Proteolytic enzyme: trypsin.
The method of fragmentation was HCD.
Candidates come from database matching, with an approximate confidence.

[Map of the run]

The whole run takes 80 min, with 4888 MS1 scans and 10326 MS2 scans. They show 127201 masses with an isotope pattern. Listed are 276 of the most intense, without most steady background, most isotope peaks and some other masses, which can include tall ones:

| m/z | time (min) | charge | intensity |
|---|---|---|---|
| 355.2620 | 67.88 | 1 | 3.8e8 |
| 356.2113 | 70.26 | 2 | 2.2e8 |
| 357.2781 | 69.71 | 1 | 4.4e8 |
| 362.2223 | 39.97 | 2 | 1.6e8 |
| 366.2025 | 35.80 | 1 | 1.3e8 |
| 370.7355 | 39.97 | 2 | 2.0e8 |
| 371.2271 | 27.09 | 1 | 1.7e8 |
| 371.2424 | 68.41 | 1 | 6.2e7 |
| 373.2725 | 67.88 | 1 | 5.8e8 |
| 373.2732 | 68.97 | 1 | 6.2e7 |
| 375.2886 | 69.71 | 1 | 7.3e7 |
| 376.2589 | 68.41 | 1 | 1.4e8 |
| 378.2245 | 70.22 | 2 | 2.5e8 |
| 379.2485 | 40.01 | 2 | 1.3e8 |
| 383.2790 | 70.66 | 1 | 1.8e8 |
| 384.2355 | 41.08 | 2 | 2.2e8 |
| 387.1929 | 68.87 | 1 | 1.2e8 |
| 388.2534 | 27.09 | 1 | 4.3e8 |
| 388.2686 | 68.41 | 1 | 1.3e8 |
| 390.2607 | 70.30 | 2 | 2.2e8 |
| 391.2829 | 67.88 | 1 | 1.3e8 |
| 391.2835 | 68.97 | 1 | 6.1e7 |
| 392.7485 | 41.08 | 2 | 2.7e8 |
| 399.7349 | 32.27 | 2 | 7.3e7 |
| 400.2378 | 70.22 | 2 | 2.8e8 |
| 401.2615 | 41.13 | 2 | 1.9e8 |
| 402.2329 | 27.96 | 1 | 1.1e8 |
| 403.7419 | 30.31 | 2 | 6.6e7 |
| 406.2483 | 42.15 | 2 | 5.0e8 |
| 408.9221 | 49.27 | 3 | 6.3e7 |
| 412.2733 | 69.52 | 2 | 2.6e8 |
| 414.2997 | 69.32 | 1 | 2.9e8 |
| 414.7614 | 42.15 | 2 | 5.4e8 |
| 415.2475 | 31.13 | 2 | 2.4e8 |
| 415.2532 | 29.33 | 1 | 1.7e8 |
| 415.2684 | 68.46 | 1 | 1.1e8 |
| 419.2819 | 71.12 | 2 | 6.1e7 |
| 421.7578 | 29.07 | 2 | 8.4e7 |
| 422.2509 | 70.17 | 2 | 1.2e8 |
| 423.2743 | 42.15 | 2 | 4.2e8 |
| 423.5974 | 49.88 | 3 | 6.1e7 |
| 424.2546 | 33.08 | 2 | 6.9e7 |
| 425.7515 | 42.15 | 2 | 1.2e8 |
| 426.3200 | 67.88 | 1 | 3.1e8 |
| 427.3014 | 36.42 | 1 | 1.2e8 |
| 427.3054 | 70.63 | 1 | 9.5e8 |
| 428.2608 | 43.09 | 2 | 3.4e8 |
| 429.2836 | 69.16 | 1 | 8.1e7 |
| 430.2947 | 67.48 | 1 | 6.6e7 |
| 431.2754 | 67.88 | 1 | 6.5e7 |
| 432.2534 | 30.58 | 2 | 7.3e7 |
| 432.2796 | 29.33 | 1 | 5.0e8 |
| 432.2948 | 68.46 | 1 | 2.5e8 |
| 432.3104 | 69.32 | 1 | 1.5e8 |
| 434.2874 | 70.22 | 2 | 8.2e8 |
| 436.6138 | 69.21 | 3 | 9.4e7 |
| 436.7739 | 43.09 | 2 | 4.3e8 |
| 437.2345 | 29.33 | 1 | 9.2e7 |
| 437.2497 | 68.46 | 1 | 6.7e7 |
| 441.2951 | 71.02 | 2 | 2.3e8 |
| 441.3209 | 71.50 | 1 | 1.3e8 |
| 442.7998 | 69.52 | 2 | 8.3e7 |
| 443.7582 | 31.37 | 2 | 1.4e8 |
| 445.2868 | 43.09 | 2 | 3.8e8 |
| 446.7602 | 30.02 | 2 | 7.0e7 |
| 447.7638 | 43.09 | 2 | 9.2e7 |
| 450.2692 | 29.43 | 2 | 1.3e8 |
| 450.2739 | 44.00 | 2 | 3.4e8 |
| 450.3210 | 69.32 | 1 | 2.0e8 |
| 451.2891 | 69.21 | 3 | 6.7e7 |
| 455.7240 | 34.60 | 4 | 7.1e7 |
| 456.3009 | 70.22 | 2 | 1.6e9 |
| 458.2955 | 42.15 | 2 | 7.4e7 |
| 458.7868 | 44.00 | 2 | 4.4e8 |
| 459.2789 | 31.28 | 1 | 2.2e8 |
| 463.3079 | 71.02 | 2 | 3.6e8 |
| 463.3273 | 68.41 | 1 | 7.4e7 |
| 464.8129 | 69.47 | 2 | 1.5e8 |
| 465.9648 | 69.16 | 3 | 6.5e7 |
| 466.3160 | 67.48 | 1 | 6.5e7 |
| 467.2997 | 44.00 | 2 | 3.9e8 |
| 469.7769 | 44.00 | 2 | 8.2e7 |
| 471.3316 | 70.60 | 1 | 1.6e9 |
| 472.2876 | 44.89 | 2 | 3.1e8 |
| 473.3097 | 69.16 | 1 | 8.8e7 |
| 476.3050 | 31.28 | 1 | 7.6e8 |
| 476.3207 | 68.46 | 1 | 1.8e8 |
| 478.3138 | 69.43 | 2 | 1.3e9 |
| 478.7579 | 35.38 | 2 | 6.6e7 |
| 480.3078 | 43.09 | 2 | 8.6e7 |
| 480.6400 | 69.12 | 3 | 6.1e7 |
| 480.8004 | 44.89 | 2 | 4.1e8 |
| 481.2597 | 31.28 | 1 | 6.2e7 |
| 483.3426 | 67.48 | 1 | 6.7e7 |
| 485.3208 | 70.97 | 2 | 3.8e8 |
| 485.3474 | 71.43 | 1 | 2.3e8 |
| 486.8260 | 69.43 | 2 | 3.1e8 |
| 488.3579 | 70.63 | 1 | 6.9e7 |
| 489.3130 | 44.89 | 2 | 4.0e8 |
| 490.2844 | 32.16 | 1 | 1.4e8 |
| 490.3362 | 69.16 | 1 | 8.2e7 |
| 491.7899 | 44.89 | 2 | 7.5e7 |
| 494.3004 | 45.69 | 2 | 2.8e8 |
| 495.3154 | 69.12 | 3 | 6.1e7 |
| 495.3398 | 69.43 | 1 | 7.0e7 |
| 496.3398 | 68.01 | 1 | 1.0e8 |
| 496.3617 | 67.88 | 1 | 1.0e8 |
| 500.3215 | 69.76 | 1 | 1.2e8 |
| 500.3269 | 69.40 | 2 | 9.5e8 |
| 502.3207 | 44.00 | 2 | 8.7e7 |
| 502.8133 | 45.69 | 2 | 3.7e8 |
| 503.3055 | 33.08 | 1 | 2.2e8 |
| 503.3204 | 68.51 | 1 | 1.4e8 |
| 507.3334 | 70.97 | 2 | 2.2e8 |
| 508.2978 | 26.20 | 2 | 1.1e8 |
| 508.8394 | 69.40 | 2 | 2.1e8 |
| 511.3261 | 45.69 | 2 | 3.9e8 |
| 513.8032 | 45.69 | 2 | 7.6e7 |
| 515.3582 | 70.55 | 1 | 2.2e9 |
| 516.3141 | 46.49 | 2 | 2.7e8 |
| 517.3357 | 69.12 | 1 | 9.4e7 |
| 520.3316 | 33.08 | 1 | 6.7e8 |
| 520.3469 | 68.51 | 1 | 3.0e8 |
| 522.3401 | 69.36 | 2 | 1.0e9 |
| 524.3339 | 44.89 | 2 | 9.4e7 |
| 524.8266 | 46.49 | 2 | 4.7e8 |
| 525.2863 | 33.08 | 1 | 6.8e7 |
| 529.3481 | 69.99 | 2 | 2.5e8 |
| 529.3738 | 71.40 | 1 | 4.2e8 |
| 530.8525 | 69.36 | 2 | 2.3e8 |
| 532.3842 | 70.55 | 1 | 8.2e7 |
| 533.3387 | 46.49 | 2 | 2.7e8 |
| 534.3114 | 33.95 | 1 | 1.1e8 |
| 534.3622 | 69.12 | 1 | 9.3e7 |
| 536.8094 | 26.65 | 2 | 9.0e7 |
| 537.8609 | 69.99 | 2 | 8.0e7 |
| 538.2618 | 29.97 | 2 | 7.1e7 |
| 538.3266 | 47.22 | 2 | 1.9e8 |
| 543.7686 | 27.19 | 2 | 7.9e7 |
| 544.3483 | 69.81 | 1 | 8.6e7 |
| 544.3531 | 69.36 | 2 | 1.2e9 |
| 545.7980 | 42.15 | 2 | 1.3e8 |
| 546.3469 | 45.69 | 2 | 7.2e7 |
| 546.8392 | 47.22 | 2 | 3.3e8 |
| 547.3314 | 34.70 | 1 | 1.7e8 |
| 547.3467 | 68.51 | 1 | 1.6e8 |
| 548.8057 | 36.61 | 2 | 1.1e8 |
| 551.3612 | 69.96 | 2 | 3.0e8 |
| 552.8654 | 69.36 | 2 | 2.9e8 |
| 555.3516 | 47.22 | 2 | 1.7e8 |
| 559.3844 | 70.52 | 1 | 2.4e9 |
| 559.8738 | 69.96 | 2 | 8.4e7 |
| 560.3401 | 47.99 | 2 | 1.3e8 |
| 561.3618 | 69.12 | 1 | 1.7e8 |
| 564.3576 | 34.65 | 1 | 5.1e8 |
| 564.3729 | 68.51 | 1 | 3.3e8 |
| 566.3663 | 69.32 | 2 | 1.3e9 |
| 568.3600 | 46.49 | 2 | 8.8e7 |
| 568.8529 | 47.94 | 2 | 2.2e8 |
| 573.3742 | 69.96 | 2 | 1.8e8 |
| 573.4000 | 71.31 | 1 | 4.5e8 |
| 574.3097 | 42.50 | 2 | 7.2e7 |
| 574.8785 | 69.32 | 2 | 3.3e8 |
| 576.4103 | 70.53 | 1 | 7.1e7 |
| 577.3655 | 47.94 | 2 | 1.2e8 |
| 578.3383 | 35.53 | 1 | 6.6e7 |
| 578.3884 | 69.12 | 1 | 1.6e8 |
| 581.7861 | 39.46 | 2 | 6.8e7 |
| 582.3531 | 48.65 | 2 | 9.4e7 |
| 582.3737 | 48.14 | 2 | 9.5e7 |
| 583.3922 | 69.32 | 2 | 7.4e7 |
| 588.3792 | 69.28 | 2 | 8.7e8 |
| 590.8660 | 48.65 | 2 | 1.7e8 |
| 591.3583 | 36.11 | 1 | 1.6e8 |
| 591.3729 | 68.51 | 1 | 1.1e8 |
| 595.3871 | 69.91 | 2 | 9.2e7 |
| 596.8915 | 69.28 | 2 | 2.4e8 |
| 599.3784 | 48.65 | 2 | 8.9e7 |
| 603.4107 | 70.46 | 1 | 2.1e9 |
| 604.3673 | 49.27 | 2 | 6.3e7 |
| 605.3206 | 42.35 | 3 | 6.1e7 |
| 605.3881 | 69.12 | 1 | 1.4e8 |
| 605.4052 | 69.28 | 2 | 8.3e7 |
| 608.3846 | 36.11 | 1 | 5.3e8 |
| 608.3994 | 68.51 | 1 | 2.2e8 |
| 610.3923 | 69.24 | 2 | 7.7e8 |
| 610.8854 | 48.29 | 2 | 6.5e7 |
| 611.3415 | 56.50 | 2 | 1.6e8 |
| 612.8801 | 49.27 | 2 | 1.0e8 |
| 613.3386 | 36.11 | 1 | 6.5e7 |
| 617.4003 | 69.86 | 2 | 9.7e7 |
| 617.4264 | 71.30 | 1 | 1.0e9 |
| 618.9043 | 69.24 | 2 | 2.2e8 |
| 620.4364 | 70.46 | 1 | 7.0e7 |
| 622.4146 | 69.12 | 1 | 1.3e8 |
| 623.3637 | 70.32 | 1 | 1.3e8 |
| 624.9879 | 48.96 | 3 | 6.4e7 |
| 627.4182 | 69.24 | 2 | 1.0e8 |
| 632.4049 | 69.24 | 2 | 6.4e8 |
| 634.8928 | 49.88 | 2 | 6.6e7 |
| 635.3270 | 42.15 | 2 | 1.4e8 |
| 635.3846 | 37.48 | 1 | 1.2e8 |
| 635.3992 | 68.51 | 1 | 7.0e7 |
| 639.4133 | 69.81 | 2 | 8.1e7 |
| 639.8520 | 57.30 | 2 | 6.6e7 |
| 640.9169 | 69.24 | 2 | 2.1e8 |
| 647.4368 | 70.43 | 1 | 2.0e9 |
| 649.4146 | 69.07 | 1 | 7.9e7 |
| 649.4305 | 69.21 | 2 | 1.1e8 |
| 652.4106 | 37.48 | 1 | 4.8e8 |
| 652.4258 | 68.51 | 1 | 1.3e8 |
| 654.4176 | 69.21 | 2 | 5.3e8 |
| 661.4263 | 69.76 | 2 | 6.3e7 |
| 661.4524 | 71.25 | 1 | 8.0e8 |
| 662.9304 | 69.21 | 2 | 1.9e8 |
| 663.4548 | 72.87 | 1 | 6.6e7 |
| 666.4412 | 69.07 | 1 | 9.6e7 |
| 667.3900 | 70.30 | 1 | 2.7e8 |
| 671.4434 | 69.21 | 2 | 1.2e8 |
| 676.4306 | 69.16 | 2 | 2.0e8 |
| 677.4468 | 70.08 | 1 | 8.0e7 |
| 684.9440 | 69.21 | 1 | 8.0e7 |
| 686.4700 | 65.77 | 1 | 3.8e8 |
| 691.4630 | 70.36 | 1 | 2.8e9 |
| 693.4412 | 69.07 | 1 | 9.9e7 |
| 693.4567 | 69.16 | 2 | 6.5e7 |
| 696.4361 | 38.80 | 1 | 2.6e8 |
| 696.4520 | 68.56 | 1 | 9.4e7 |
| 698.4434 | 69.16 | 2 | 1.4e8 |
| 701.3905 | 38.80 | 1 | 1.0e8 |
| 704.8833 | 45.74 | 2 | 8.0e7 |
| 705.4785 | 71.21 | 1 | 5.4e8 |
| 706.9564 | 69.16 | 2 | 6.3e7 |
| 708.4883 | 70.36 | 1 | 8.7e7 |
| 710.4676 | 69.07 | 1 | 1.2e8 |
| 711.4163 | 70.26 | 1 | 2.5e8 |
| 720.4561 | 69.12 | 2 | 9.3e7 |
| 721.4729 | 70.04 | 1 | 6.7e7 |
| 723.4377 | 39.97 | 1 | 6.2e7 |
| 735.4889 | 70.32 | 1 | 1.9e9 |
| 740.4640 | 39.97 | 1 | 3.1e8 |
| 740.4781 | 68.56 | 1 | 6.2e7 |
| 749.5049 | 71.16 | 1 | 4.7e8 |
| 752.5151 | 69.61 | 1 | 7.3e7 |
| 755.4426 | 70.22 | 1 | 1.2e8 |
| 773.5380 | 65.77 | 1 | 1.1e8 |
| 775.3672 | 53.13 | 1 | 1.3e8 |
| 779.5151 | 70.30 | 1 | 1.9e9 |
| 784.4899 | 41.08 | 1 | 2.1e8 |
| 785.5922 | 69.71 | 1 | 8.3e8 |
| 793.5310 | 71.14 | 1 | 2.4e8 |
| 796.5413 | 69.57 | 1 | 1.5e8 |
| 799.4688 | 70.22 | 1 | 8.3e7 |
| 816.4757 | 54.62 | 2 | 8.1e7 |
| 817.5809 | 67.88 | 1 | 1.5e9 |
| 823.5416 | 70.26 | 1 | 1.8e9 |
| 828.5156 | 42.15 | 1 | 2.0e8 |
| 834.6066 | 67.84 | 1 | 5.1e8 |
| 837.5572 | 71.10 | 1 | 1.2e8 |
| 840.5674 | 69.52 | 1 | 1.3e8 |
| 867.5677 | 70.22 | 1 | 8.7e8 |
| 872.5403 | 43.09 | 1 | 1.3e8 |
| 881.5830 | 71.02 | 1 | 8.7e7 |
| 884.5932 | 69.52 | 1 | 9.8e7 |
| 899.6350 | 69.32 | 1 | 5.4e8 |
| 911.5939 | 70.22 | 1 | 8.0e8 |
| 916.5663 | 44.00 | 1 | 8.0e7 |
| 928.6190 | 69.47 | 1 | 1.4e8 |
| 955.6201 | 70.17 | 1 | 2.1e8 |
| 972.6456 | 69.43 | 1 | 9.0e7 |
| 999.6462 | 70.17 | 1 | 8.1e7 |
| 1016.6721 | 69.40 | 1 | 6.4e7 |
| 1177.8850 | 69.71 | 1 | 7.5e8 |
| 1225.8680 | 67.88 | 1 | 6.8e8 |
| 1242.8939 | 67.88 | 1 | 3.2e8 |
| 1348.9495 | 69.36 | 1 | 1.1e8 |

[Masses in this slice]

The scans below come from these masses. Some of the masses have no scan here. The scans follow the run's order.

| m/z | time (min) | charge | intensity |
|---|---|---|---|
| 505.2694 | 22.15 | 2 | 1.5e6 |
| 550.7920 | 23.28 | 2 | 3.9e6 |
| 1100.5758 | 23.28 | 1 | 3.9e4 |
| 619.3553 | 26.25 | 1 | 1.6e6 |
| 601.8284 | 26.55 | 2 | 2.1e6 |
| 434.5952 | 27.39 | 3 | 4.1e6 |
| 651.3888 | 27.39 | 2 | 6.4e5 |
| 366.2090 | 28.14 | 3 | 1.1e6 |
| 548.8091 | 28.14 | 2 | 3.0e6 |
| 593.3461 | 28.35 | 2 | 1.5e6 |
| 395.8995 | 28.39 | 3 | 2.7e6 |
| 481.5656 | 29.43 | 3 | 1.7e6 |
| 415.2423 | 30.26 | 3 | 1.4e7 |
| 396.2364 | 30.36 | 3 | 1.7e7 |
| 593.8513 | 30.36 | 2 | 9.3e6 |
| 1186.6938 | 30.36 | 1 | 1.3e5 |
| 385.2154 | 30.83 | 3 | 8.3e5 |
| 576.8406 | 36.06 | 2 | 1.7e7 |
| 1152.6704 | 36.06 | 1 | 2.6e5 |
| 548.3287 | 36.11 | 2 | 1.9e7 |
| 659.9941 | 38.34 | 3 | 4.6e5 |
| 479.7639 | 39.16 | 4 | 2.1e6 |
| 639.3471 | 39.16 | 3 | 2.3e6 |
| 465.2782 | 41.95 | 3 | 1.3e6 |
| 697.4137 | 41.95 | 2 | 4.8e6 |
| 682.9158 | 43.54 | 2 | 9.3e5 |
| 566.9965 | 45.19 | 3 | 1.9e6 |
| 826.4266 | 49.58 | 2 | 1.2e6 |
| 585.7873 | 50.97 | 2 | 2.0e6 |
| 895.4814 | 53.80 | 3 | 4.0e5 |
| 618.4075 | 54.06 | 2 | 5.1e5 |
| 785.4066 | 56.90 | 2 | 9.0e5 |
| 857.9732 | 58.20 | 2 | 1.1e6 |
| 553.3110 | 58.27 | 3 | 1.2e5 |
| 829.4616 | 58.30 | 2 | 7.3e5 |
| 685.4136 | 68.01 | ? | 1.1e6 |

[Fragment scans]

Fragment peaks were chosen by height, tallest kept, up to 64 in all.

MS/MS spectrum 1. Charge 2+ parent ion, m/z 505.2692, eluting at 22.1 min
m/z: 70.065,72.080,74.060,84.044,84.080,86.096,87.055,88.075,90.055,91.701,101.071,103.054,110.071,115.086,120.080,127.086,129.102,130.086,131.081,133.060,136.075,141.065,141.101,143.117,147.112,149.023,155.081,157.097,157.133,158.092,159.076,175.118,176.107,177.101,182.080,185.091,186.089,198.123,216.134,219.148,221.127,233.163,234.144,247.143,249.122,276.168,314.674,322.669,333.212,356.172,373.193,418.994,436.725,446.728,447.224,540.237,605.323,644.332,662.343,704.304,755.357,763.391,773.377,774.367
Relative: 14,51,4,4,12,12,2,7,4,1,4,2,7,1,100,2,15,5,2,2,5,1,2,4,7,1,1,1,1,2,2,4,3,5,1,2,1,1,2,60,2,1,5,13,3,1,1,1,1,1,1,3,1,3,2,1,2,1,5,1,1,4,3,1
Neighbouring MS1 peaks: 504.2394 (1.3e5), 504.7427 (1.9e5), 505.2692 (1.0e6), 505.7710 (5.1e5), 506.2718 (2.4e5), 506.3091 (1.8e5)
Best candidate: VFTGTGNVSK, near certain
Peak assignments:
  72.080 immonium V
  74.060 immonium T
  84.080 immonium K-NH3
  87.055 immonium N
  120.080 immonium F
  129.102 y1-H2O
  130.086 y1-NH3
  131.081 internal-TG-CO
  141.065 internal-TG-H2O
  147.112 y1
  159.076 internal-TG
  216.134 y2-H2O
  219.148 a2
  221.127 internal-FT-CO
  234.144 y2
  247.143 b2
  249.122 internal-FT
  322.669 y7-H2O++
  333.212 y3
  373.193 y8-H2O++
  446.728 y9-H2O++
  447.224 y9-NH3++
  605.323 y6
  644.332 y7-H2O
  662.343 y7
  763.391 y8

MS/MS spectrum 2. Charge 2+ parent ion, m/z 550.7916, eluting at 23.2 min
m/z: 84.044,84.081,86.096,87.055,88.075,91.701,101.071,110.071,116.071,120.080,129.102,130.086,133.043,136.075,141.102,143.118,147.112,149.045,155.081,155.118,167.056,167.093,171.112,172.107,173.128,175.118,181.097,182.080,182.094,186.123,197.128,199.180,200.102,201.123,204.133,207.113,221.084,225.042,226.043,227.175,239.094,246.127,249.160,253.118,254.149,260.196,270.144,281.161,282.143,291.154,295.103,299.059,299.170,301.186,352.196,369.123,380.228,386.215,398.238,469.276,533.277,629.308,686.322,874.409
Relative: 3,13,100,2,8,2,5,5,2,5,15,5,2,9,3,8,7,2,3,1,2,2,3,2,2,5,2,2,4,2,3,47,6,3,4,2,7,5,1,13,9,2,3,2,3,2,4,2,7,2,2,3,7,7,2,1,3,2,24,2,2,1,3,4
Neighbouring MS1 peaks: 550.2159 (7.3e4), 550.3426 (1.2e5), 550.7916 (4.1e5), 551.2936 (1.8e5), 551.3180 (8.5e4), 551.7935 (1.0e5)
Best candidate: ILSTGC[Carbamidomethyl]APPGK, near certain
Peak assignments:
  84.081 immonium K-NH3
  86.096 immonium L/I
  129.102 y1-H2O
  130.086 y1-NH3
  133.043 immonium C(cam)
  147.112 y1
  155.081 internal-PG
  173.128 internal-LS-CO
  186.123 y2-H2O
  199.180 a2
  201.123 internal-LS
  204.133 y2
  227.175 b2
  301.186 y3
  380.228 y4-H2O
  398.238 y4
  469.276 y5
  629.308 y6
  686.322 y7
  874.409 y9

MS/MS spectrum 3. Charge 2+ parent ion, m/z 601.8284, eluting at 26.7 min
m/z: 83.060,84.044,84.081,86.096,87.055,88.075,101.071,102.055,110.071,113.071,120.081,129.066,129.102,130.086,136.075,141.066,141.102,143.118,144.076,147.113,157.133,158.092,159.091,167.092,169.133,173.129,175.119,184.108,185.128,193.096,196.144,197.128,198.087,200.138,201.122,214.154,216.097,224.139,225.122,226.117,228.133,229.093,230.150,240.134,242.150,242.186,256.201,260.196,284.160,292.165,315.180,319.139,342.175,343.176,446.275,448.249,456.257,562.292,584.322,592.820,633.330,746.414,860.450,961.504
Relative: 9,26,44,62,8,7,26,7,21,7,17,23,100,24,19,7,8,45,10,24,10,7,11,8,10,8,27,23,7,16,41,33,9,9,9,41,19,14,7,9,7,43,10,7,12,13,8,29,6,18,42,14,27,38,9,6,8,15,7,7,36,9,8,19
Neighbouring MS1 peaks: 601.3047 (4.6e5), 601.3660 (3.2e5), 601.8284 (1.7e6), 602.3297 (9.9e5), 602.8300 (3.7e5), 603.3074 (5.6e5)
Best candidate: QITNIANATTR, near certain
Peak assignments:
  84.044 immonium Q-NH3
  86.096 immonium L/I
  87.055 immonium N
  101.071 a1
  158.092 y1-NH3
  175.119 y1
  214.154 a2
  224.139 b2-H2O
  225.122 b2-NH3
  242.150 b2
  448.249 y4
  562.292 y5
  592.820 precursor-H2O++
  633.330 y6
  746.414 y7
  860.450 y8
  961.504 y9

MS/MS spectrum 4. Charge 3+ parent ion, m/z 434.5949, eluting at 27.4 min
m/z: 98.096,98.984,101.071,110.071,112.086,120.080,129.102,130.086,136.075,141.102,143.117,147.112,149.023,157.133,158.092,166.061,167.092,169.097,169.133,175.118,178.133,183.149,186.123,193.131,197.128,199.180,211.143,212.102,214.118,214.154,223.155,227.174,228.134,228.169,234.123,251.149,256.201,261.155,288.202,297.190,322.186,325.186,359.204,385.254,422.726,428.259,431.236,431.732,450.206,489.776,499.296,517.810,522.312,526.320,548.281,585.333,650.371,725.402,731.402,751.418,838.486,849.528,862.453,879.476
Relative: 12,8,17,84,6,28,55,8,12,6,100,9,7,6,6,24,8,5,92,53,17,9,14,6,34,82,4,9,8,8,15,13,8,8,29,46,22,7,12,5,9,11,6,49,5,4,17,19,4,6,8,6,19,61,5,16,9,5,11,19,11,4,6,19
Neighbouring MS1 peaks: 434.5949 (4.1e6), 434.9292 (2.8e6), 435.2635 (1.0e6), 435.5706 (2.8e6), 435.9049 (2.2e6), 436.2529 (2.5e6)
Best candidate: LIPVQTQHPIR, near certain
Peak assignments:
  101.071 immonium Q
  110.071 immonium H
  112.086 immonium R-NH3
  158.092 y1-NH3
  175.118 y1
  193.131 y3++
  199.180 a2
  227.174 b2
  288.202 y2
  325.186 internal-PVQ
  359.204 y9+++
  385.254 y3
  431.236 y7-H2O++
  431.732 y7-NH3++
  489.776 y8++
  522.312 y4
  650.371 y5
  751.418 y6
  862.453 y7-NH3
  879.476 y7

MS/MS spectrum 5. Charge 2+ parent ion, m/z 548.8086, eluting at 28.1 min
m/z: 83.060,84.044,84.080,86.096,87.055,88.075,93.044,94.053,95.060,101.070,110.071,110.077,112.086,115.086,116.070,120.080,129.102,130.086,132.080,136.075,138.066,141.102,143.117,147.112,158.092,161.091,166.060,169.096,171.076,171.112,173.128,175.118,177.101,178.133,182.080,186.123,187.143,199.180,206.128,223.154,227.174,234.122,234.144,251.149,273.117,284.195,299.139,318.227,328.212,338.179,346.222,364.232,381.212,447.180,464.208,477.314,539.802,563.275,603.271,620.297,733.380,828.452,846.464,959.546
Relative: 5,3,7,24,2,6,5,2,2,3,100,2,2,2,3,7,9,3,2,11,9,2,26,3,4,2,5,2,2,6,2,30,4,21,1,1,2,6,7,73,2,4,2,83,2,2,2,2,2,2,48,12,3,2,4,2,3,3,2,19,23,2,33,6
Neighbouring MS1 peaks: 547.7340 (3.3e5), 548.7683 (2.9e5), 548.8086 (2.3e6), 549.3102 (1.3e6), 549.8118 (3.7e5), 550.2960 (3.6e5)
Best candidate: HLIIGVSSDR, near certain
Peak assignments:
  86.096 immonium L/I
  110.071 immonium H
  112.086 immonium R-NH3
  143.117 internal-IG-CO
  158.092 y1-NH3
  171.112 internal-IG
  175.118 y1
  199.180 internal-LI-CO
  223.154 a2
  227.174 internal-LI
  251.149 b2
  273.117 y2-NH3
  284.195 internal-IIG
  346.222 b3-H2O
  364.232 b3
  447.180 y4-NH3
  464.208 y4
  477.314 b4
  539.802 precursor-H2O++
  563.275 y5
  603.271 y6-NH3
  620.297 y6
  733.380 y7
  828.452 y8-H2O
  846.464 y8
  959.546 y9

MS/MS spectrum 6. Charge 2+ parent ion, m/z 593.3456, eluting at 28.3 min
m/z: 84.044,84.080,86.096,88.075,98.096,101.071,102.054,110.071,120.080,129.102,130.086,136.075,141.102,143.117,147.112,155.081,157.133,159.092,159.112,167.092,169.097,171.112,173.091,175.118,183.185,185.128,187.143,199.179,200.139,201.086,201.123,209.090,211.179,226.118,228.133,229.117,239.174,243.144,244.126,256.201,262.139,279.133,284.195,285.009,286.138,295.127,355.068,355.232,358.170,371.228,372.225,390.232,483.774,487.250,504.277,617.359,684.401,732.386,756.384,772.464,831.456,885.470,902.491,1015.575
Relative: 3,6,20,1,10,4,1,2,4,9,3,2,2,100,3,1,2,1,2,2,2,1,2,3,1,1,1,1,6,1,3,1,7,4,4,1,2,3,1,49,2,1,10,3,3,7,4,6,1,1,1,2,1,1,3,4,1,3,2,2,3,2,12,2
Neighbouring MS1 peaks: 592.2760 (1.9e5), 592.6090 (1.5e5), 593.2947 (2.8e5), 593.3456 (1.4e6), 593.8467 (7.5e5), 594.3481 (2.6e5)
Best candidate: [Carbamidomethyl]-IIAVDINKDK, very likely
Peak assignments:
  84.080 immonium K-NH3
  86.096 immonium L/I
  129.102 y1-H2O
  130.086 y1-NH3
  143.117 a1
  147.112 y1
  157.133 internal-IA-CO
  171.112 b1
  185.128 internal-IA
  200.139 internal-IN-CO
  201.123 internal-DI-CO
  228.133 internal-IN
  229.117 internal-DI
  243.144 internal-NK
  244.126 y2-H2O
  256.201 a2
  262.139 y2
  284.195 b2
  286.138 internal-AVD
  355.232 b3
  358.170 internal-NKD
  372.225 y3-H2O
  390.232 y3
  487.250 y4-NH3
  504.277 y4
  617.359 y5
  732.386 y6
  831.456 y7
  885.470 y8-NH3
  902.491 y8
  1015.575 y9

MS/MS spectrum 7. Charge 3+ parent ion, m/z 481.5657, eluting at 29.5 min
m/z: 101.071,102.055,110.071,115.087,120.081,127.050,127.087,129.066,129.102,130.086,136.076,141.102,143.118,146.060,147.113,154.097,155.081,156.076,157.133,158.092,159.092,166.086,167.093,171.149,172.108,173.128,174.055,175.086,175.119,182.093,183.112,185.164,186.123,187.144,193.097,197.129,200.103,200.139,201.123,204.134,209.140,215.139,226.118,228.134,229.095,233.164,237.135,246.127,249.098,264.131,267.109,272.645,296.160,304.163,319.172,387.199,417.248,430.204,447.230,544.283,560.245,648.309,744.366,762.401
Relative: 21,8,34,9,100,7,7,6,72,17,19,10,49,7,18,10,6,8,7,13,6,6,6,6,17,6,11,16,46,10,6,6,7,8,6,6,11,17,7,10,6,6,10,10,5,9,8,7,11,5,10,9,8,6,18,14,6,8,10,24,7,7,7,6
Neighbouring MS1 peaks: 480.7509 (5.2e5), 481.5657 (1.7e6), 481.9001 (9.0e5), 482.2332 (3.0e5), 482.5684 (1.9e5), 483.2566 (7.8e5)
Best candidate: FWEHVAEPQGSR, near certain
Peak assignments:
  101.071 immonium Q
  102.055 immonium E
  110.071 immonium H
  120.081 immonium F
  158.092 y1-NH3
  159.092 immonium W
  175.119 y1
  264.131 y5-NH3++
  272.645 y5++
  319.172 y3
  430.204 y4-NH3
  447.230 y4
  544.283 y5
  648.309 y11++
  744.366 y7

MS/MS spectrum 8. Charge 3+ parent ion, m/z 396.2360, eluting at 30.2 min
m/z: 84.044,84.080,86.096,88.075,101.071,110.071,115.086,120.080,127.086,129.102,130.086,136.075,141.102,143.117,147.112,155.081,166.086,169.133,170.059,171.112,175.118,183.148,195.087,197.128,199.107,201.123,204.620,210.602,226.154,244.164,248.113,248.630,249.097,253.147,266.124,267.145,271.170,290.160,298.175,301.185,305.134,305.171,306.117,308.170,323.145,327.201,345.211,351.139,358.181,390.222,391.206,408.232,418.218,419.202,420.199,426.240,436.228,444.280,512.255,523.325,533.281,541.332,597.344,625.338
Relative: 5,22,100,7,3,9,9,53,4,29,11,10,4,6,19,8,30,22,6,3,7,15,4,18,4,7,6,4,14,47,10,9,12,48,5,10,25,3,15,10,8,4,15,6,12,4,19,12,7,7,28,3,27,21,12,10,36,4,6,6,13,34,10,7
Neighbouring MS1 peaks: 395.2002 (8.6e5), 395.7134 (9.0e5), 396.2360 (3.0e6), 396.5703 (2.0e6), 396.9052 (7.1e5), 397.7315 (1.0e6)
Best candidate: QHGIPIPVTPK, near certain
Peak assignments:
  84.044 immonium Q-NH3
  84.080 immonium K-NH3
  86.096 immonium L/I
  101.071 a1
  110.071 immonium H
  129.102 y1-H2O
  130.086 y1-NH3
  143.117 internal-GI-CO
  147.112 y1
  169.133 internal-PV-CO
  171.112 internal-GI
  195.087 internal-HG
  197.128 internal-PV
  199.107 internal-TP
  201.123 internal-VT
  226.154 y2-H2O
  244.164 y2
  248.113 b2-H2O
  249.097 b2-NH3
  266.124 b2
  267.145 b5++
  271.170 y5++
  298.175 internal-PVT
  305.134 b3-H2O
  306.117 b3-NH3
  308.170 internal-HGI
  323.145 b3
  327.201 y3-H2O
  345.211 y3
  408.232 a4
  418.218 b4-H2O
  419.202 b4-NH3
  436.228 b4
  444.280 y4
  523.325 y5-H2O
  533.281 b5
  541.332 y5

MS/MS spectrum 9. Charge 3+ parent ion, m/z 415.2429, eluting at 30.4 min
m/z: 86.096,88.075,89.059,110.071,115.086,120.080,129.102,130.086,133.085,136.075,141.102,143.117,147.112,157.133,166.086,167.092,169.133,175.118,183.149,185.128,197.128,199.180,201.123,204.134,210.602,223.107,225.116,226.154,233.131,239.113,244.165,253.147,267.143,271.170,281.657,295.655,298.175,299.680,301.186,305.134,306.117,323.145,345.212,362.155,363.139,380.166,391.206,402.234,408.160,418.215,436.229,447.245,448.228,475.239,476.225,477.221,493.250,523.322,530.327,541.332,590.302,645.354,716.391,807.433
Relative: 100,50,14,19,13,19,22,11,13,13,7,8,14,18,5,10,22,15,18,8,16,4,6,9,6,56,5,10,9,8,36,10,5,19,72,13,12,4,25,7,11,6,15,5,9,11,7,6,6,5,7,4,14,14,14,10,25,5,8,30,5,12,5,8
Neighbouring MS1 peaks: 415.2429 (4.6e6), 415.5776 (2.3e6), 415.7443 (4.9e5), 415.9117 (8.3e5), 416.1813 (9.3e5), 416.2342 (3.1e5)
Best candidate: [Carbamidomethyl]-QHGIPIPVTPK, toss-up or QH[Carbamidomethyl]GIPIPVTPK, long shot
The fragments leave the site open.
Peak assignments, assuming the first:
  86.096 immonium L/I
  110.071 immonium H
  129.102 y1-H2O
  130.086 y1-NH3
  147.112 y1
  226.154 y2-H2O
  244.165 y2
  271.170 y5++
  295.655 b5++
  298.175 internal-PVT
  305.134 b2-H2O
  306.117 b2-NH3
  323.145 b2
  345.212 y3
  362.155 b3-H2O
  363.139 b3-NH3
  380.166 b3
  475.239 b4-H2O
  476.225 b4-NH3
  493.250 b4
  523.322 y5-H2O
  541.332 y5
  590.302 b5

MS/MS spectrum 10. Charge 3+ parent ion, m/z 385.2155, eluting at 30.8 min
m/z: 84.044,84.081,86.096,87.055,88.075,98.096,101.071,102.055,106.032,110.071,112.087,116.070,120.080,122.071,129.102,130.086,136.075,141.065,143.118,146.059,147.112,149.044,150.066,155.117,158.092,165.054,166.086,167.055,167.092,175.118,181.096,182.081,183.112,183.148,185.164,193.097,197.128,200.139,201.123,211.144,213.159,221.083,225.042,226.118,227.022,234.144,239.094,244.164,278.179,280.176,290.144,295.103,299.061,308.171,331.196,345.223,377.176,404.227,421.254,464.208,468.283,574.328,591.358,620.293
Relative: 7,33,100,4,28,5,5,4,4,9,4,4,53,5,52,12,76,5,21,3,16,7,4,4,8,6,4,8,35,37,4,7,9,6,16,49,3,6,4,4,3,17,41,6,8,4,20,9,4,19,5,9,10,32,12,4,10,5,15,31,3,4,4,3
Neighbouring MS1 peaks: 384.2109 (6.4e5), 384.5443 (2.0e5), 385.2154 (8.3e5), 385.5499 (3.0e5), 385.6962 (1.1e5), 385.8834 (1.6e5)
Best candidate: [Carbamidomethyl]-HLIIGVSSDR, toss-up or H[Carbamidomethyl]LIIGVSSDR, long shot
The fragments leave the site open.
Peak assignments, assuming the first:
  86.096 immonium L/I
  110.071 immonium H
  112.087 immonium R-NH3
  158.092 y1-NH3
  167.092 a1
  175.118 y1
  280.176 a2
  290.144 y2
  308.171 b2
  377.176 y3
  421.254 b3
  464.208 y4
  591.358 b5
  620.293 y6

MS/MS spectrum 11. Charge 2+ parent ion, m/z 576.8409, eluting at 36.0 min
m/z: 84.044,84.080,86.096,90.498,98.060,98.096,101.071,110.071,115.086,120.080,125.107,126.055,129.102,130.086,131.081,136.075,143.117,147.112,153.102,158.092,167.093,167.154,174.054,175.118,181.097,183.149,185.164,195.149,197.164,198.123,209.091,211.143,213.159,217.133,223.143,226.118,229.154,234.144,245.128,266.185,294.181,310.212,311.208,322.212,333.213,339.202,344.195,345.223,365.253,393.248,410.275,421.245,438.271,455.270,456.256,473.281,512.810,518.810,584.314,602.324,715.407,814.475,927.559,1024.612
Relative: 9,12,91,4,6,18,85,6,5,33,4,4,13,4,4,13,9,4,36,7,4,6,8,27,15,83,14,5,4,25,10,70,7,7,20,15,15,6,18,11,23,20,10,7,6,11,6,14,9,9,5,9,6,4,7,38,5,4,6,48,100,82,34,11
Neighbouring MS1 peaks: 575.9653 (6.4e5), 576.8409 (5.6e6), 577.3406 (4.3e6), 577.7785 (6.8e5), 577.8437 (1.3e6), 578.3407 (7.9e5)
Best candidate: [Carbamidomethyl]-APLVLEQGLR, very likely
Peak assignments:
  84.044 immonium E-H2O
  86.096 immonium L/I
  101.071 a1
  158.092 y1-NH3
  175.118 y1
  183.149 internal-PL-CO
  185.164 internal-LV-CO
  198.123 a2
  211.143 internal-PL
  213.159 internal-LV
  226.118 b2
  310.212 internal-PLV
  311.208 a3
  339.202 b3
  345.223 y3
  410.275 a4
  438.271 b4
  455.270 y4-H2O
  456.256 y4-NH3
  473.281 y4
  512.810 y9++
  584.314 y5-H2O
  602.324 y5
  715.407 y6
  814.475 y7
  927.559 y8
  1024.612 y9

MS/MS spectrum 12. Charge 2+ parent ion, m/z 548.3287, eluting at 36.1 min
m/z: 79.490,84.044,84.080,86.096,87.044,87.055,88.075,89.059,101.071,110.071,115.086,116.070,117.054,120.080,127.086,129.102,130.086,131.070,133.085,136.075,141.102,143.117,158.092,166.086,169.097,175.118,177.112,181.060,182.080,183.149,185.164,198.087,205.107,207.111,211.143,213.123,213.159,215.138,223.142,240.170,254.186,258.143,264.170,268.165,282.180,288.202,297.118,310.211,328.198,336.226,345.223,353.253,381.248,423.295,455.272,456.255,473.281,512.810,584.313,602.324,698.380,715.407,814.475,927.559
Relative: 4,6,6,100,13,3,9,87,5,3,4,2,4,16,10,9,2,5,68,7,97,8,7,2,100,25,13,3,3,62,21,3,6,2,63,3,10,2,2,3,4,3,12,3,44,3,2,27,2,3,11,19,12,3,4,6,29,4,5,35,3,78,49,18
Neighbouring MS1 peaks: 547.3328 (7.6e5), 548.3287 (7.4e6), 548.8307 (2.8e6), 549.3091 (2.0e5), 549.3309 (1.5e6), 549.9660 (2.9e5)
Compared with scan 11, the neutral mass is about 57.02 Da lighter. Recurring here: scan 11's y1, y3, y4, y5, y6, y7, y8 and y9++. Shifted by that mass: that scan's b2 to 169.097, b3 to 282.180, b4 to 381.248.
Best candidate: APLVLEQGLR, near certain
Peak assignments:
  84.044 immonium E-H2O
  86.096 immonium L/I
  101.071 immonium Q
  141.102 a2
  158.092 y1-NH3
  169.097 b2
  175.118 y1
  183.149 internal-PL-CO
  185.164 internal-LV-CO
  211.143 internal-PL
  213.159 internal-LV
  254.186 a3
  264.170 b3-H2O
  282.180 b3
  288.202 y2
  310.211 internal-PLV
  328.198 y3-NH3
  345.223 y3
  353.253 a4
  381.248 b4
  423.295 internal-PLVL
  455.272 y4-H2O
  456.255 y4-NH3
  473.281 y4
  512.810 y9++
  584.313 y5-H2O
  602.324 y5
  698.380 y6-NH3
  715.407 y6
  814.475 y7
  927.559 y8

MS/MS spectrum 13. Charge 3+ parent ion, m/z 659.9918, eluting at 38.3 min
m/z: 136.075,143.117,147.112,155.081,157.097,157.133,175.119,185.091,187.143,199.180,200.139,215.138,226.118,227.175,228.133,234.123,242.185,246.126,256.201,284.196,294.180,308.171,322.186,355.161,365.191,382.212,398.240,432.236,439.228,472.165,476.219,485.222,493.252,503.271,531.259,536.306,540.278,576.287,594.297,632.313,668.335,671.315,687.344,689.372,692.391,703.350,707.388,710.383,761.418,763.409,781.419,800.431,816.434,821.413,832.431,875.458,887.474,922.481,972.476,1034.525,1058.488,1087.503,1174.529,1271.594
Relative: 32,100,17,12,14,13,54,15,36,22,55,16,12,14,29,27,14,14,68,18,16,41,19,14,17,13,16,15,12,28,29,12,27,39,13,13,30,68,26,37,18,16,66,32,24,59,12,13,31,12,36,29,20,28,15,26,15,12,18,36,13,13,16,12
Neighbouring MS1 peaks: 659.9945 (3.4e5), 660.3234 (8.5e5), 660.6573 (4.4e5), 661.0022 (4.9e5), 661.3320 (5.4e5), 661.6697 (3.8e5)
Best candidate: [Carbamidomethyl]-IHGQTIPSDGDIFTYTR, likely or IH[Carbamidomethyl]GQTIPSDGDIFTYTR, long shot
The fragments leave the site open.
Peak assignments, assuming the first:
  136.075 immonium Y
  143.117 a1
  175.119 y1
  308.171 b2
  365.191 b3
  439.228 y3
  472.165 internal-PSDGD
  476.219 b4-NH3
  493.252 b4
  540.278 y4
  576.287 b5-H2O
  594.297 b5
  687.344 y5
  689.372 b6-H2O
  707.388 b6
  800.431 y6
  972.476 y8
  1087.503 y9
  1174.529 y10
  1271.594 y11

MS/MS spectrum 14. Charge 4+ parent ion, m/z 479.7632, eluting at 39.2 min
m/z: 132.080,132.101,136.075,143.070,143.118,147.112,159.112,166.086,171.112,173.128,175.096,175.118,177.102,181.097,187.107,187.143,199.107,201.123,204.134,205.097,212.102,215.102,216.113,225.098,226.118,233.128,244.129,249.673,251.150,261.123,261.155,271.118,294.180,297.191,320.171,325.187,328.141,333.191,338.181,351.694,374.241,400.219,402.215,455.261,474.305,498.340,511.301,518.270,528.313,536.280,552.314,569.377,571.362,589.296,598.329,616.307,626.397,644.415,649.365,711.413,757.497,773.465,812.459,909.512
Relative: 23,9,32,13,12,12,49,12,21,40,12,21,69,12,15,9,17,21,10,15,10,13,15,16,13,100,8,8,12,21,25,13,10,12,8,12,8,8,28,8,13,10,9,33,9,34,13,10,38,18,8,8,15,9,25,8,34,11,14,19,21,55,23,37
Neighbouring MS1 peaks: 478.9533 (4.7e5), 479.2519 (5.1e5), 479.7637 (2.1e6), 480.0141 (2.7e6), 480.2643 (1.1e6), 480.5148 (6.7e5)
Best candidate: [Carbamidomethyl]-FKVDLSPYPTISHINK, very likely
Peak assignments:
  136.075 immonium Y
  147.112 y1
  177.102 a1
  205.097 b1
  244.129 y2-NH3
  261.155 y2
  320.171 internal-ISH-H2O
  333.191 b2
  338.181 internal-ISH
  374.241 y3
  455.261 y8++
  511.301 y4
  536.280 internal-PTISH
  598.329 y5
  649.365 internal-PTISHI
  711.413 y6
  812.459 y7
  909.512 y8

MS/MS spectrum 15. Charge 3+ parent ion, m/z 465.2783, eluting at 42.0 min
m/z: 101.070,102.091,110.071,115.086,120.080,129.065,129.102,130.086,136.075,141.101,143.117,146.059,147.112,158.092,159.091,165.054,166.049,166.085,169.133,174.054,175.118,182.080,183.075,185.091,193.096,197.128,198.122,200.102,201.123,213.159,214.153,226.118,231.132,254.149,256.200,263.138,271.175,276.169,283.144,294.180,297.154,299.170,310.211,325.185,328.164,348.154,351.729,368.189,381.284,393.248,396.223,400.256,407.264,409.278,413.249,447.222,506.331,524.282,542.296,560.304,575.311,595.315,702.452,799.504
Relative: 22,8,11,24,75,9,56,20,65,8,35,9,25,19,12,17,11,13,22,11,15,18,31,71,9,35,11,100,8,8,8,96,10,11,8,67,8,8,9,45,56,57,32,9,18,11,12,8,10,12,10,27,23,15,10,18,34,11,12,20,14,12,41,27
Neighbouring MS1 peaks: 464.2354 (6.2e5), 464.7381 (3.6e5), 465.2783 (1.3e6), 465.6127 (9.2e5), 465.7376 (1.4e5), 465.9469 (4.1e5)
Best candidate: AQVPQAPPVLVFK, near certain
Peak assignments:
  101.070 immonium Q
  120.080 immonium F
  129.102 y1-H2O
  130.086 y1-NH3
  147.112 y1
  183.075 b2-NH3
  197.128 y3++
  200.102 b2
  271.175 a3
  276.169 y2-H2O
  294.180 y2
  297.154 internal-PQA
  299.170 b3
  310.211 internal-PVL
  325.185 internal-QVP
  351.729 y6++
  393.248 y3
  396.223 b4
  400.256 y7++
  407.264 internal-PPVL
  409.278 internal-PVLV
  506.331 y4
  524.282 b5
  595.315 b6
  702.452 y6
  799.504 y7

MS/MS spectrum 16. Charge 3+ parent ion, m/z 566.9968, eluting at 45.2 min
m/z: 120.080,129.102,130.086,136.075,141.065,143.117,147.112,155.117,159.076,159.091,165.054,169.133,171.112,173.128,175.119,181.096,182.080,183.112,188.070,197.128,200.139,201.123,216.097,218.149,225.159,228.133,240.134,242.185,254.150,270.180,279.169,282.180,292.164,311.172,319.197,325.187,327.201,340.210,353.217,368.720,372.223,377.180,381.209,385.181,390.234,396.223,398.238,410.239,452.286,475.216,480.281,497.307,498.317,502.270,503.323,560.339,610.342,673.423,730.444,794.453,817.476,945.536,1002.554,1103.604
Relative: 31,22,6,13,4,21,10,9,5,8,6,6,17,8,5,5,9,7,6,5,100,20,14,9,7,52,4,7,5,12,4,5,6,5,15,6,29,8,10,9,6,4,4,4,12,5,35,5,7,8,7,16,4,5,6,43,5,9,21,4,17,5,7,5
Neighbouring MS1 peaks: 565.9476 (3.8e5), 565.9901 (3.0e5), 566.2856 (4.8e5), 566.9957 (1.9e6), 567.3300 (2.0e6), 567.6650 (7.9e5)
Best candidate: [Carbamidomethyl]-GLVAVVTGGASGLGLATAK, likely
Peak assignments:
  129.102 y1-H2O
  130.086 y1-NH3
  141.065 internal-TG-H2O
  143.117 internal-VA-CO
  147.112 y1
  159.076 internal-TG
  171.112 internal-VA
  200.139 a2
  201.123 y2-NH3
  216.097 internal-TGG
  218.149 y2
  228.133 b2
  270.180 internal-VAV
  319.197 y3
  327.201 b3
  372.223 y4-H2O
  390.234 y4
  398.238 b4
  497.307 b5
  560.339 y6
  673.423 y7
  730.444 y8
  817.476 y9
  945.536 y11
  1002.554 y12
  1103.604 y13

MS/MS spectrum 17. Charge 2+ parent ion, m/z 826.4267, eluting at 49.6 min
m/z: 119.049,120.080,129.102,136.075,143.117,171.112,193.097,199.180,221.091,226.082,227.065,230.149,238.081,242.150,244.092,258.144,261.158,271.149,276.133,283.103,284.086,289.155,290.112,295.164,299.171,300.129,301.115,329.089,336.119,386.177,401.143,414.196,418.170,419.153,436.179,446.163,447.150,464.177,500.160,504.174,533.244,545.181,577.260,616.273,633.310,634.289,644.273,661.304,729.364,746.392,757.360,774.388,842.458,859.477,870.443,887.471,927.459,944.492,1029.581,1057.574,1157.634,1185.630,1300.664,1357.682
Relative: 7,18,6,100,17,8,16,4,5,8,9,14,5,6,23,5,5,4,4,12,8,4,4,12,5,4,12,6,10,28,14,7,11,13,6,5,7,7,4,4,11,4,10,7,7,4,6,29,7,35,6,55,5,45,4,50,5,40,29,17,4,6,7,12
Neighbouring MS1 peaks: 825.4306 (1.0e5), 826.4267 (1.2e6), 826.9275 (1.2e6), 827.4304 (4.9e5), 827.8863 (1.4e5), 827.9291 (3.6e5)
Best candidate: RNDFQLIGIQDGYL, near certain
Peak assignments:
  120.080 immonium F
  136.075 immonium Y
  143.117 internal-IG-CO
  171.112 internal-IG
  193.097 internal-GY-CO
  221.091 internal-GY
  242.150 internal-QL
  244.092 internal-QD
  271.149 b2
  276.133 internal-FQ
  295.164 y2
  299.171 internal-GIQ
  301.115 internal-QDG
  336.119 internal-DGY
  386.177 b3
  414.196 internal-GIQD
  464.177 internal-QDGY
  533.244 b4
  577.260 y5-H2O
  633.310 a5
  644.273 b5-NH3
  661.304 b5
  746.392 a6
  757.360 b6-NH3
  774.388 b6
  859.477 a7
  870.443 b7-NH3
  887.471 b7
  927.459 b8-NH3
  944.492 b8
  1029.581 a9
  1057.574 b9
  1157.634 a10
  1185.630 b10
  1300.664 b11
  1357.682 b12

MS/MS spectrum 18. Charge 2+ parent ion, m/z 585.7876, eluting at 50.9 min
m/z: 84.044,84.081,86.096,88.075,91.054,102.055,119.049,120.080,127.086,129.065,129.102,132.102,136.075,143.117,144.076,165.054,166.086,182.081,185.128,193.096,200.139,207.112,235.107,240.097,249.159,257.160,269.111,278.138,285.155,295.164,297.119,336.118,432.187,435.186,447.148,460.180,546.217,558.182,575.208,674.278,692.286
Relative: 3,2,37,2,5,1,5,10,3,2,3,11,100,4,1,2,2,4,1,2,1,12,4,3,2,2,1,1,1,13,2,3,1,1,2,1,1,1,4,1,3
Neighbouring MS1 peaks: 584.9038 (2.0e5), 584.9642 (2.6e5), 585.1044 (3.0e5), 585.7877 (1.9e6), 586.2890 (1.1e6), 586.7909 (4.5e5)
Best candidate: EQGYDVIAYL, toss-up
Peak assignments:
  84.044 immonium E-H2O
  86.096 immonium L/I
  102.055 a1
  132.102 y1
  136.075 immonium Y
  185.128 internal-IA
  207.112 internal-AY-CO
  235.107 internal-AY
  240.097 b2-H2O
  295.164 y2
  297.119 b3-H2O
  336.118 internal-GYD
  435.186 internal-GYDV
  460.180 b4-H2O
  575.208 b5-H2O
  674.278 b6-H2O
  692.286 b6

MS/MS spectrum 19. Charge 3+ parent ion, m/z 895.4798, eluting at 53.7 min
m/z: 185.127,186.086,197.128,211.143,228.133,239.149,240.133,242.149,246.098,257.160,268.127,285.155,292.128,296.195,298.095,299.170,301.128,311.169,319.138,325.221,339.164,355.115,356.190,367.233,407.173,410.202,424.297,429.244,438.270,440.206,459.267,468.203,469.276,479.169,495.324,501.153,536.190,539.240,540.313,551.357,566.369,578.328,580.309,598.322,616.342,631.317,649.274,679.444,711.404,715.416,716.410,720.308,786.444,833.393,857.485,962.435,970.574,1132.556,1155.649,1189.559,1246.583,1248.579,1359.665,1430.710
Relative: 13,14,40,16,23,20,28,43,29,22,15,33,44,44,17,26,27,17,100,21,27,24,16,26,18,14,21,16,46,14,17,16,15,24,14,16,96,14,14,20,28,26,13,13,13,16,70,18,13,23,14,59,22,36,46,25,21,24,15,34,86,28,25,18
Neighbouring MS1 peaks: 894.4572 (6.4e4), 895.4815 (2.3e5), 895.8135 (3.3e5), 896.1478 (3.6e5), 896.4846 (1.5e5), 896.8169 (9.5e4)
Best candidate: YQKPVVAAIQGVALGGGLELALGC[Carbamidomethyl]HY, near certain
Peak assignments:
  185.127 internal-AI
  186.086 internal-QG
  197.128 internal-PV
  228.133 internal-GVA
  242.149 internal-IQ
  257.160 internal-QK
  285.155 internal-QGV
  292.128 b2
  296.195 internal-PVV
  298.095 internal-C[Carbamidomethyl]H
  299.170 internal-IQG
  301.128 y2-H2O
  319.138 y2
  325.221 internal-KPV
  355.115 internal-GC[Carbamidomethyl]H
  356.190 internal-QGVA
  367.233 internal-PVVA
  429.244 b8++
  438.270 internal-PVVAA
  468.203 internal-LGC[Carbamidomethyl]H
  479.169 y3
  536.190 y4
  551.357 internal-PVVAAI
  578.328 b11++
  616.342 b5
  649.274 y5
  711.404 b14-NH3++
  715.416 b6
  720.308 y6
  786.444 b7
  833.393 y7
  857.485 b8
  962.435 y8
  970.574 b9
  1155.649 b11
  1189.559 y11
  1246.583 y12
  1359.665 y13
  1430.710 y14

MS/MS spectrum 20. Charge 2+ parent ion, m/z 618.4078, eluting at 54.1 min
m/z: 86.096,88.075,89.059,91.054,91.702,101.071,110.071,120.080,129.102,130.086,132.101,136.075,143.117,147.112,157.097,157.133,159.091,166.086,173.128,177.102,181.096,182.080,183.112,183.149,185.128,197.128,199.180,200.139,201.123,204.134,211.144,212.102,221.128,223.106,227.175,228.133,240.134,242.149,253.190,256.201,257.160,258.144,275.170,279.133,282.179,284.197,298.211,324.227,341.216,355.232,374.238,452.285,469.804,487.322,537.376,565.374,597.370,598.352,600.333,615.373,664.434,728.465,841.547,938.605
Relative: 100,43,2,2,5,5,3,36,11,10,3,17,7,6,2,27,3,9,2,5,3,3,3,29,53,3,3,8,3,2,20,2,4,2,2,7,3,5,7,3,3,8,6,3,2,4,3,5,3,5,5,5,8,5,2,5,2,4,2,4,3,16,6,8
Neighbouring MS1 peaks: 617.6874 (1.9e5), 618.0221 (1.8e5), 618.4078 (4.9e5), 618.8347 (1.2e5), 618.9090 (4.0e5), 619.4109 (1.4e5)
Best candidate: LALPLLQLVQK, near certain
Peak assignments:
  86.096 immonium L/I
  101.071 immonium Q
  129.102 y1-H2O
  130.086 y1-NH3
  147.112 y1
  157.133 a2
  183.149 internal-LP-CO
  185.128 b2
  199.180 internal-LL-CO
  200.139 internal-VQ-CO
  211.144 internal-LP
  227.175 internal-LL
  228.133 internal-VQ
  242.149 internal-LQ
  257.160 y2-H2O
  258.144 y2-NH3
  275.170 y2
  282.179 internal-ALP
  298.211 b3
  324.227 internal-LPL
  341.216 internal-QLV
  355.232 internal-LLQ
  374.238 y3
  452.285 internal-PLLQ
  469.804 y8++
  487.322 y4
  598.352 y5-NH3
  664.434 internal-PLLQLV
  728.465 y6
  841.547 y7
  938.605 y8

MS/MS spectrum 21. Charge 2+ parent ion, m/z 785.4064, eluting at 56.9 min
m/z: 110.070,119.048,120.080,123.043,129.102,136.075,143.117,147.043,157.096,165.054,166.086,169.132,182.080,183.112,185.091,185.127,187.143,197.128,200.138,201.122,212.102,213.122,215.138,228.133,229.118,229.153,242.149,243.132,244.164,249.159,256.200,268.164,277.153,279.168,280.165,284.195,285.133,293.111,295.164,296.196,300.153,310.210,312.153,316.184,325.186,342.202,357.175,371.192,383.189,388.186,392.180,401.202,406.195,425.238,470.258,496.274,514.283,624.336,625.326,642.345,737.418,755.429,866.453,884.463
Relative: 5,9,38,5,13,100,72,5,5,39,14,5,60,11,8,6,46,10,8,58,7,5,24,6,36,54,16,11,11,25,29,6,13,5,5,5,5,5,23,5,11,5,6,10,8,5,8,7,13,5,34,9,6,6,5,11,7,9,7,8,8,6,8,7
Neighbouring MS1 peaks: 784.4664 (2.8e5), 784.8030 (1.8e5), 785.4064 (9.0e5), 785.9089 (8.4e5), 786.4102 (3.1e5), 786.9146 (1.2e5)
Best candidate: TLADLQLEYLDLY, near certain
Peak assignments:
  136.075 immonium Y
  182.080 y1
  187.143 a2
  197.128 b2-H2O
  215.138 b2
  268.164 b3-H2O
  277.153 y2-H2O
  295.164 y2
  300.153 internal-LAD
  342.202 internal-LDL
  357.175 internal-DLQ
  371.192 internal-QLE
  383.189 b4-H2O
  388.186 internal-LEY-H2O
  392.180 y3-H2O
  401.202 b4
  406.195 internal-LEY
  470.258 internal-DLQL
  496.274 b5-H2O
  514.283 b5
  624.336 b6-H2O
  625.326 b6-NH3
  642.345 b6
  737.418 b7-H2O
  755.429 b7
  866.453 b8-H2O
  884.463 b8

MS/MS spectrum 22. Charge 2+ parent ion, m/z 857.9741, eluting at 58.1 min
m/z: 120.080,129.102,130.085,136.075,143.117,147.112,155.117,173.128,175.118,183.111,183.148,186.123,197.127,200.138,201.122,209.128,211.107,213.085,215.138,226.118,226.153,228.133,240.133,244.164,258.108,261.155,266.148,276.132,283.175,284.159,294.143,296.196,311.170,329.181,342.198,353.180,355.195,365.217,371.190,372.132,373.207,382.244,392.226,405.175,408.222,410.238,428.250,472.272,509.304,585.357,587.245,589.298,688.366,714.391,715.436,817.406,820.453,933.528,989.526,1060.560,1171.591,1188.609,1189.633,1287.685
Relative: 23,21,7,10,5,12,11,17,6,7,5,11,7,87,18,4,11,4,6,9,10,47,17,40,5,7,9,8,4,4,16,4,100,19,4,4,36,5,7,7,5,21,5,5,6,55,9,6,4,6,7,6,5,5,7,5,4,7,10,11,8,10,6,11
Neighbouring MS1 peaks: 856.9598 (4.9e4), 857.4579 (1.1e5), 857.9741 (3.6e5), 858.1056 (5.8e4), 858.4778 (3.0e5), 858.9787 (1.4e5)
Best candidate: [Carbamidomethyl]-GLTVVQAFQELVEPK, likely
Peak assignments:
  120.080 immonium F
  129.102 y1-H2O
  130.085 y1-NH3
  147.112 y1
  173.128 internal-TV-CO
  183.111 internal-TV-H2O
  197.127 internal-LT-H2O
  200.138 a2
  201.122 internal-TV
  215.138 internal-LT
  226.153 y2-H2O
  228.133 b2
  244.164 y2
  258.108 internal-QE
  276.132 internal-FQ
  311.170 b3-H2O
  329.181 b3
  342.198 internal-ELV
  353.180 internal-QEL-H2O
  355.195 y3-H2O
  371.190 internal-QEL
  373.207 y3
  405.175 internal-FQE
  410.238 b4-H2O
  428.250 b4
  472.272 y4
  509.304 b5-H2O
  585.357 y5
  714.391 y6
  989.526 y8
  1060.560 y9
  1171.591 y10-NH3
  1188.609 y10
  1287.685 y11

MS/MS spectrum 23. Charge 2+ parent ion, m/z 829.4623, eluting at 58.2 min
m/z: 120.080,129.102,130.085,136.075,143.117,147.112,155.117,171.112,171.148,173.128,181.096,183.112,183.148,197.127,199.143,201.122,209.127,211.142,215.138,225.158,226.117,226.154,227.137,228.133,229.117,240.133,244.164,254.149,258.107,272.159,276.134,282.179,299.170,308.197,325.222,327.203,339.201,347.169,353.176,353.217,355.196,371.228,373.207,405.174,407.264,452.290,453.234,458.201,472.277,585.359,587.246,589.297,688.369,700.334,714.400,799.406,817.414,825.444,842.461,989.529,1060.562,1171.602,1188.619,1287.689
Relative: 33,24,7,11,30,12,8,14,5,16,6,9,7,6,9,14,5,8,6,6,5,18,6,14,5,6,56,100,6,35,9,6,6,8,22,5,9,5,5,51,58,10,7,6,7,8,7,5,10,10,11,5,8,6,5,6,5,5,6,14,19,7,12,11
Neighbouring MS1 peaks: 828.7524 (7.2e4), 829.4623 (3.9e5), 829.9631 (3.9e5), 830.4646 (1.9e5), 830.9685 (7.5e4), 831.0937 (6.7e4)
Best candidate: GLTVVQAFQELVEPK, near certain
Peak assignments:
  120.080 immonium F
  129.102 y1-H2O
  130.085 y1-NH3
  143.117 a2
  147.112 y1
  171.112 b2
  171.148 internal-VV-CO
  173.128 internal-TV-CO
  183.112 internal-TV-H2O
  197.127 internal-LT-H2O
  199.143 internal-VV
  201.122 internal-TV
  215.138 internal-LT
  226.154 y2-H2O
  227.137 y2-NH3
  228.133 internal-VQ
  229.117 internal-VE
  244.164 y2
  254.149 b3-H2O
  258.107 internal-QE
  272.159 b3
  276.134 internal-FQ
  299.170 internal-VQA
  327.203 internal-VVQ
  347.169 internal-QAF
  353.217 b4-H2O
  355.196 y3-H2O
  371.228 b4
  373.207 y3
  405.174 internal-FQE
  472.277 y4
  585.359 y5
  714.400 y6
  842.461 y7
  989.529 y8
  1060.562 y9
  1171.602 y10-NH3
  1188.619 y10
  1287.689 y11

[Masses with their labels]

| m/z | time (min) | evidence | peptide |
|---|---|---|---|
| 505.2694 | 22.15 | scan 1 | VFTGTGNVSK |
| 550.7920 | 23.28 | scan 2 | ILSTGC[Carbamidomethyl]APPGK |
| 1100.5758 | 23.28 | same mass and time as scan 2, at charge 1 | ILSTGC[Carbamidomethyl]APPGK |
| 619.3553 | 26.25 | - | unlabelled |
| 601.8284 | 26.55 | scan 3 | QITNIANATTR |
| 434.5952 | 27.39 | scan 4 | LIPVQTQHPIR |
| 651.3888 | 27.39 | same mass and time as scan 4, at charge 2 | LIPVQTQHPIR |
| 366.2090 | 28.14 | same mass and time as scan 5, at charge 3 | HLIIGVSSDR |
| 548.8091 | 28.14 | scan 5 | HLIIGVSSDR |
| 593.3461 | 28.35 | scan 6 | [Carbamidomethyl]-IIAVDINKDK |
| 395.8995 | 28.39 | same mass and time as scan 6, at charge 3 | [Carbamidomethyl]-IIAVDINKDK |
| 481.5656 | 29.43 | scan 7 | FWEHVAEPQGSR |
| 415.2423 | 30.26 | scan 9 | [Carbamidomethyl]-QHGIPIPVTPK (only a guess) |
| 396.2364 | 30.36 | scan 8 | QHGIPIPVTPK |
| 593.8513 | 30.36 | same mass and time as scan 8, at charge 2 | QHGIPIPVTPK |
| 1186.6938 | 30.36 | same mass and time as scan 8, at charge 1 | QHGIPIPVTPK |
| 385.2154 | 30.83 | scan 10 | [Carbamidomethyl]-HLIIGVSSDR (only a guess) |
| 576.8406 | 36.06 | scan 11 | [Carbamidomethyl]-APLVLEQGLR |
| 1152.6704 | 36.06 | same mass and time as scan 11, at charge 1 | [Carbamidomethyl]-APLVLEQGLR |
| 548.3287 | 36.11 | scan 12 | APLVLEQGLR |
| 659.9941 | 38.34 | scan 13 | [Carbamidomethyl]-IHGQTIPSDGDIFTYTR (uncertain) |
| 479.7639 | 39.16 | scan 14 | [Carbamidomethyl]-FKVDLSPYPTISHINK |
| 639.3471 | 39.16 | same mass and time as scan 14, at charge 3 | [Carbamidomethyl]-FKVDLSPYPTISHINK |
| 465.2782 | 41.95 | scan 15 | AQVPQAPPVLVFK |
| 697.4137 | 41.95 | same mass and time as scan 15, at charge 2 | AQVPQAPPVLVFK |
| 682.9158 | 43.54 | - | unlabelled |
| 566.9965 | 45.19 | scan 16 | [Carbamidomethyl]-GLVAVVTGGASGLGLATAK (uncertain) |
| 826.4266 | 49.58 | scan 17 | RNDFQLIGIQDGYL |
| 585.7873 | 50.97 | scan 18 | EQGYDVIAYL (uncertain) |
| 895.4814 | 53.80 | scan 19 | YQKPVVAAIQGVALGGGLELALGC[Carbamidomethyl]HY |
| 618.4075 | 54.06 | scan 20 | LALPLLQLVQK |
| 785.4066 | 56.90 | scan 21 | TLADLQLEYLDLY |
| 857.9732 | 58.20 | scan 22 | [Carbamidomethyl]-GLTVVQAFQELVEPK (uncertain) |
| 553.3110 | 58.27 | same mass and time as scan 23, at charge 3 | GLTVVQAFQELVEPK |
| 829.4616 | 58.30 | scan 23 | GLTVVQAFQELVEPK |
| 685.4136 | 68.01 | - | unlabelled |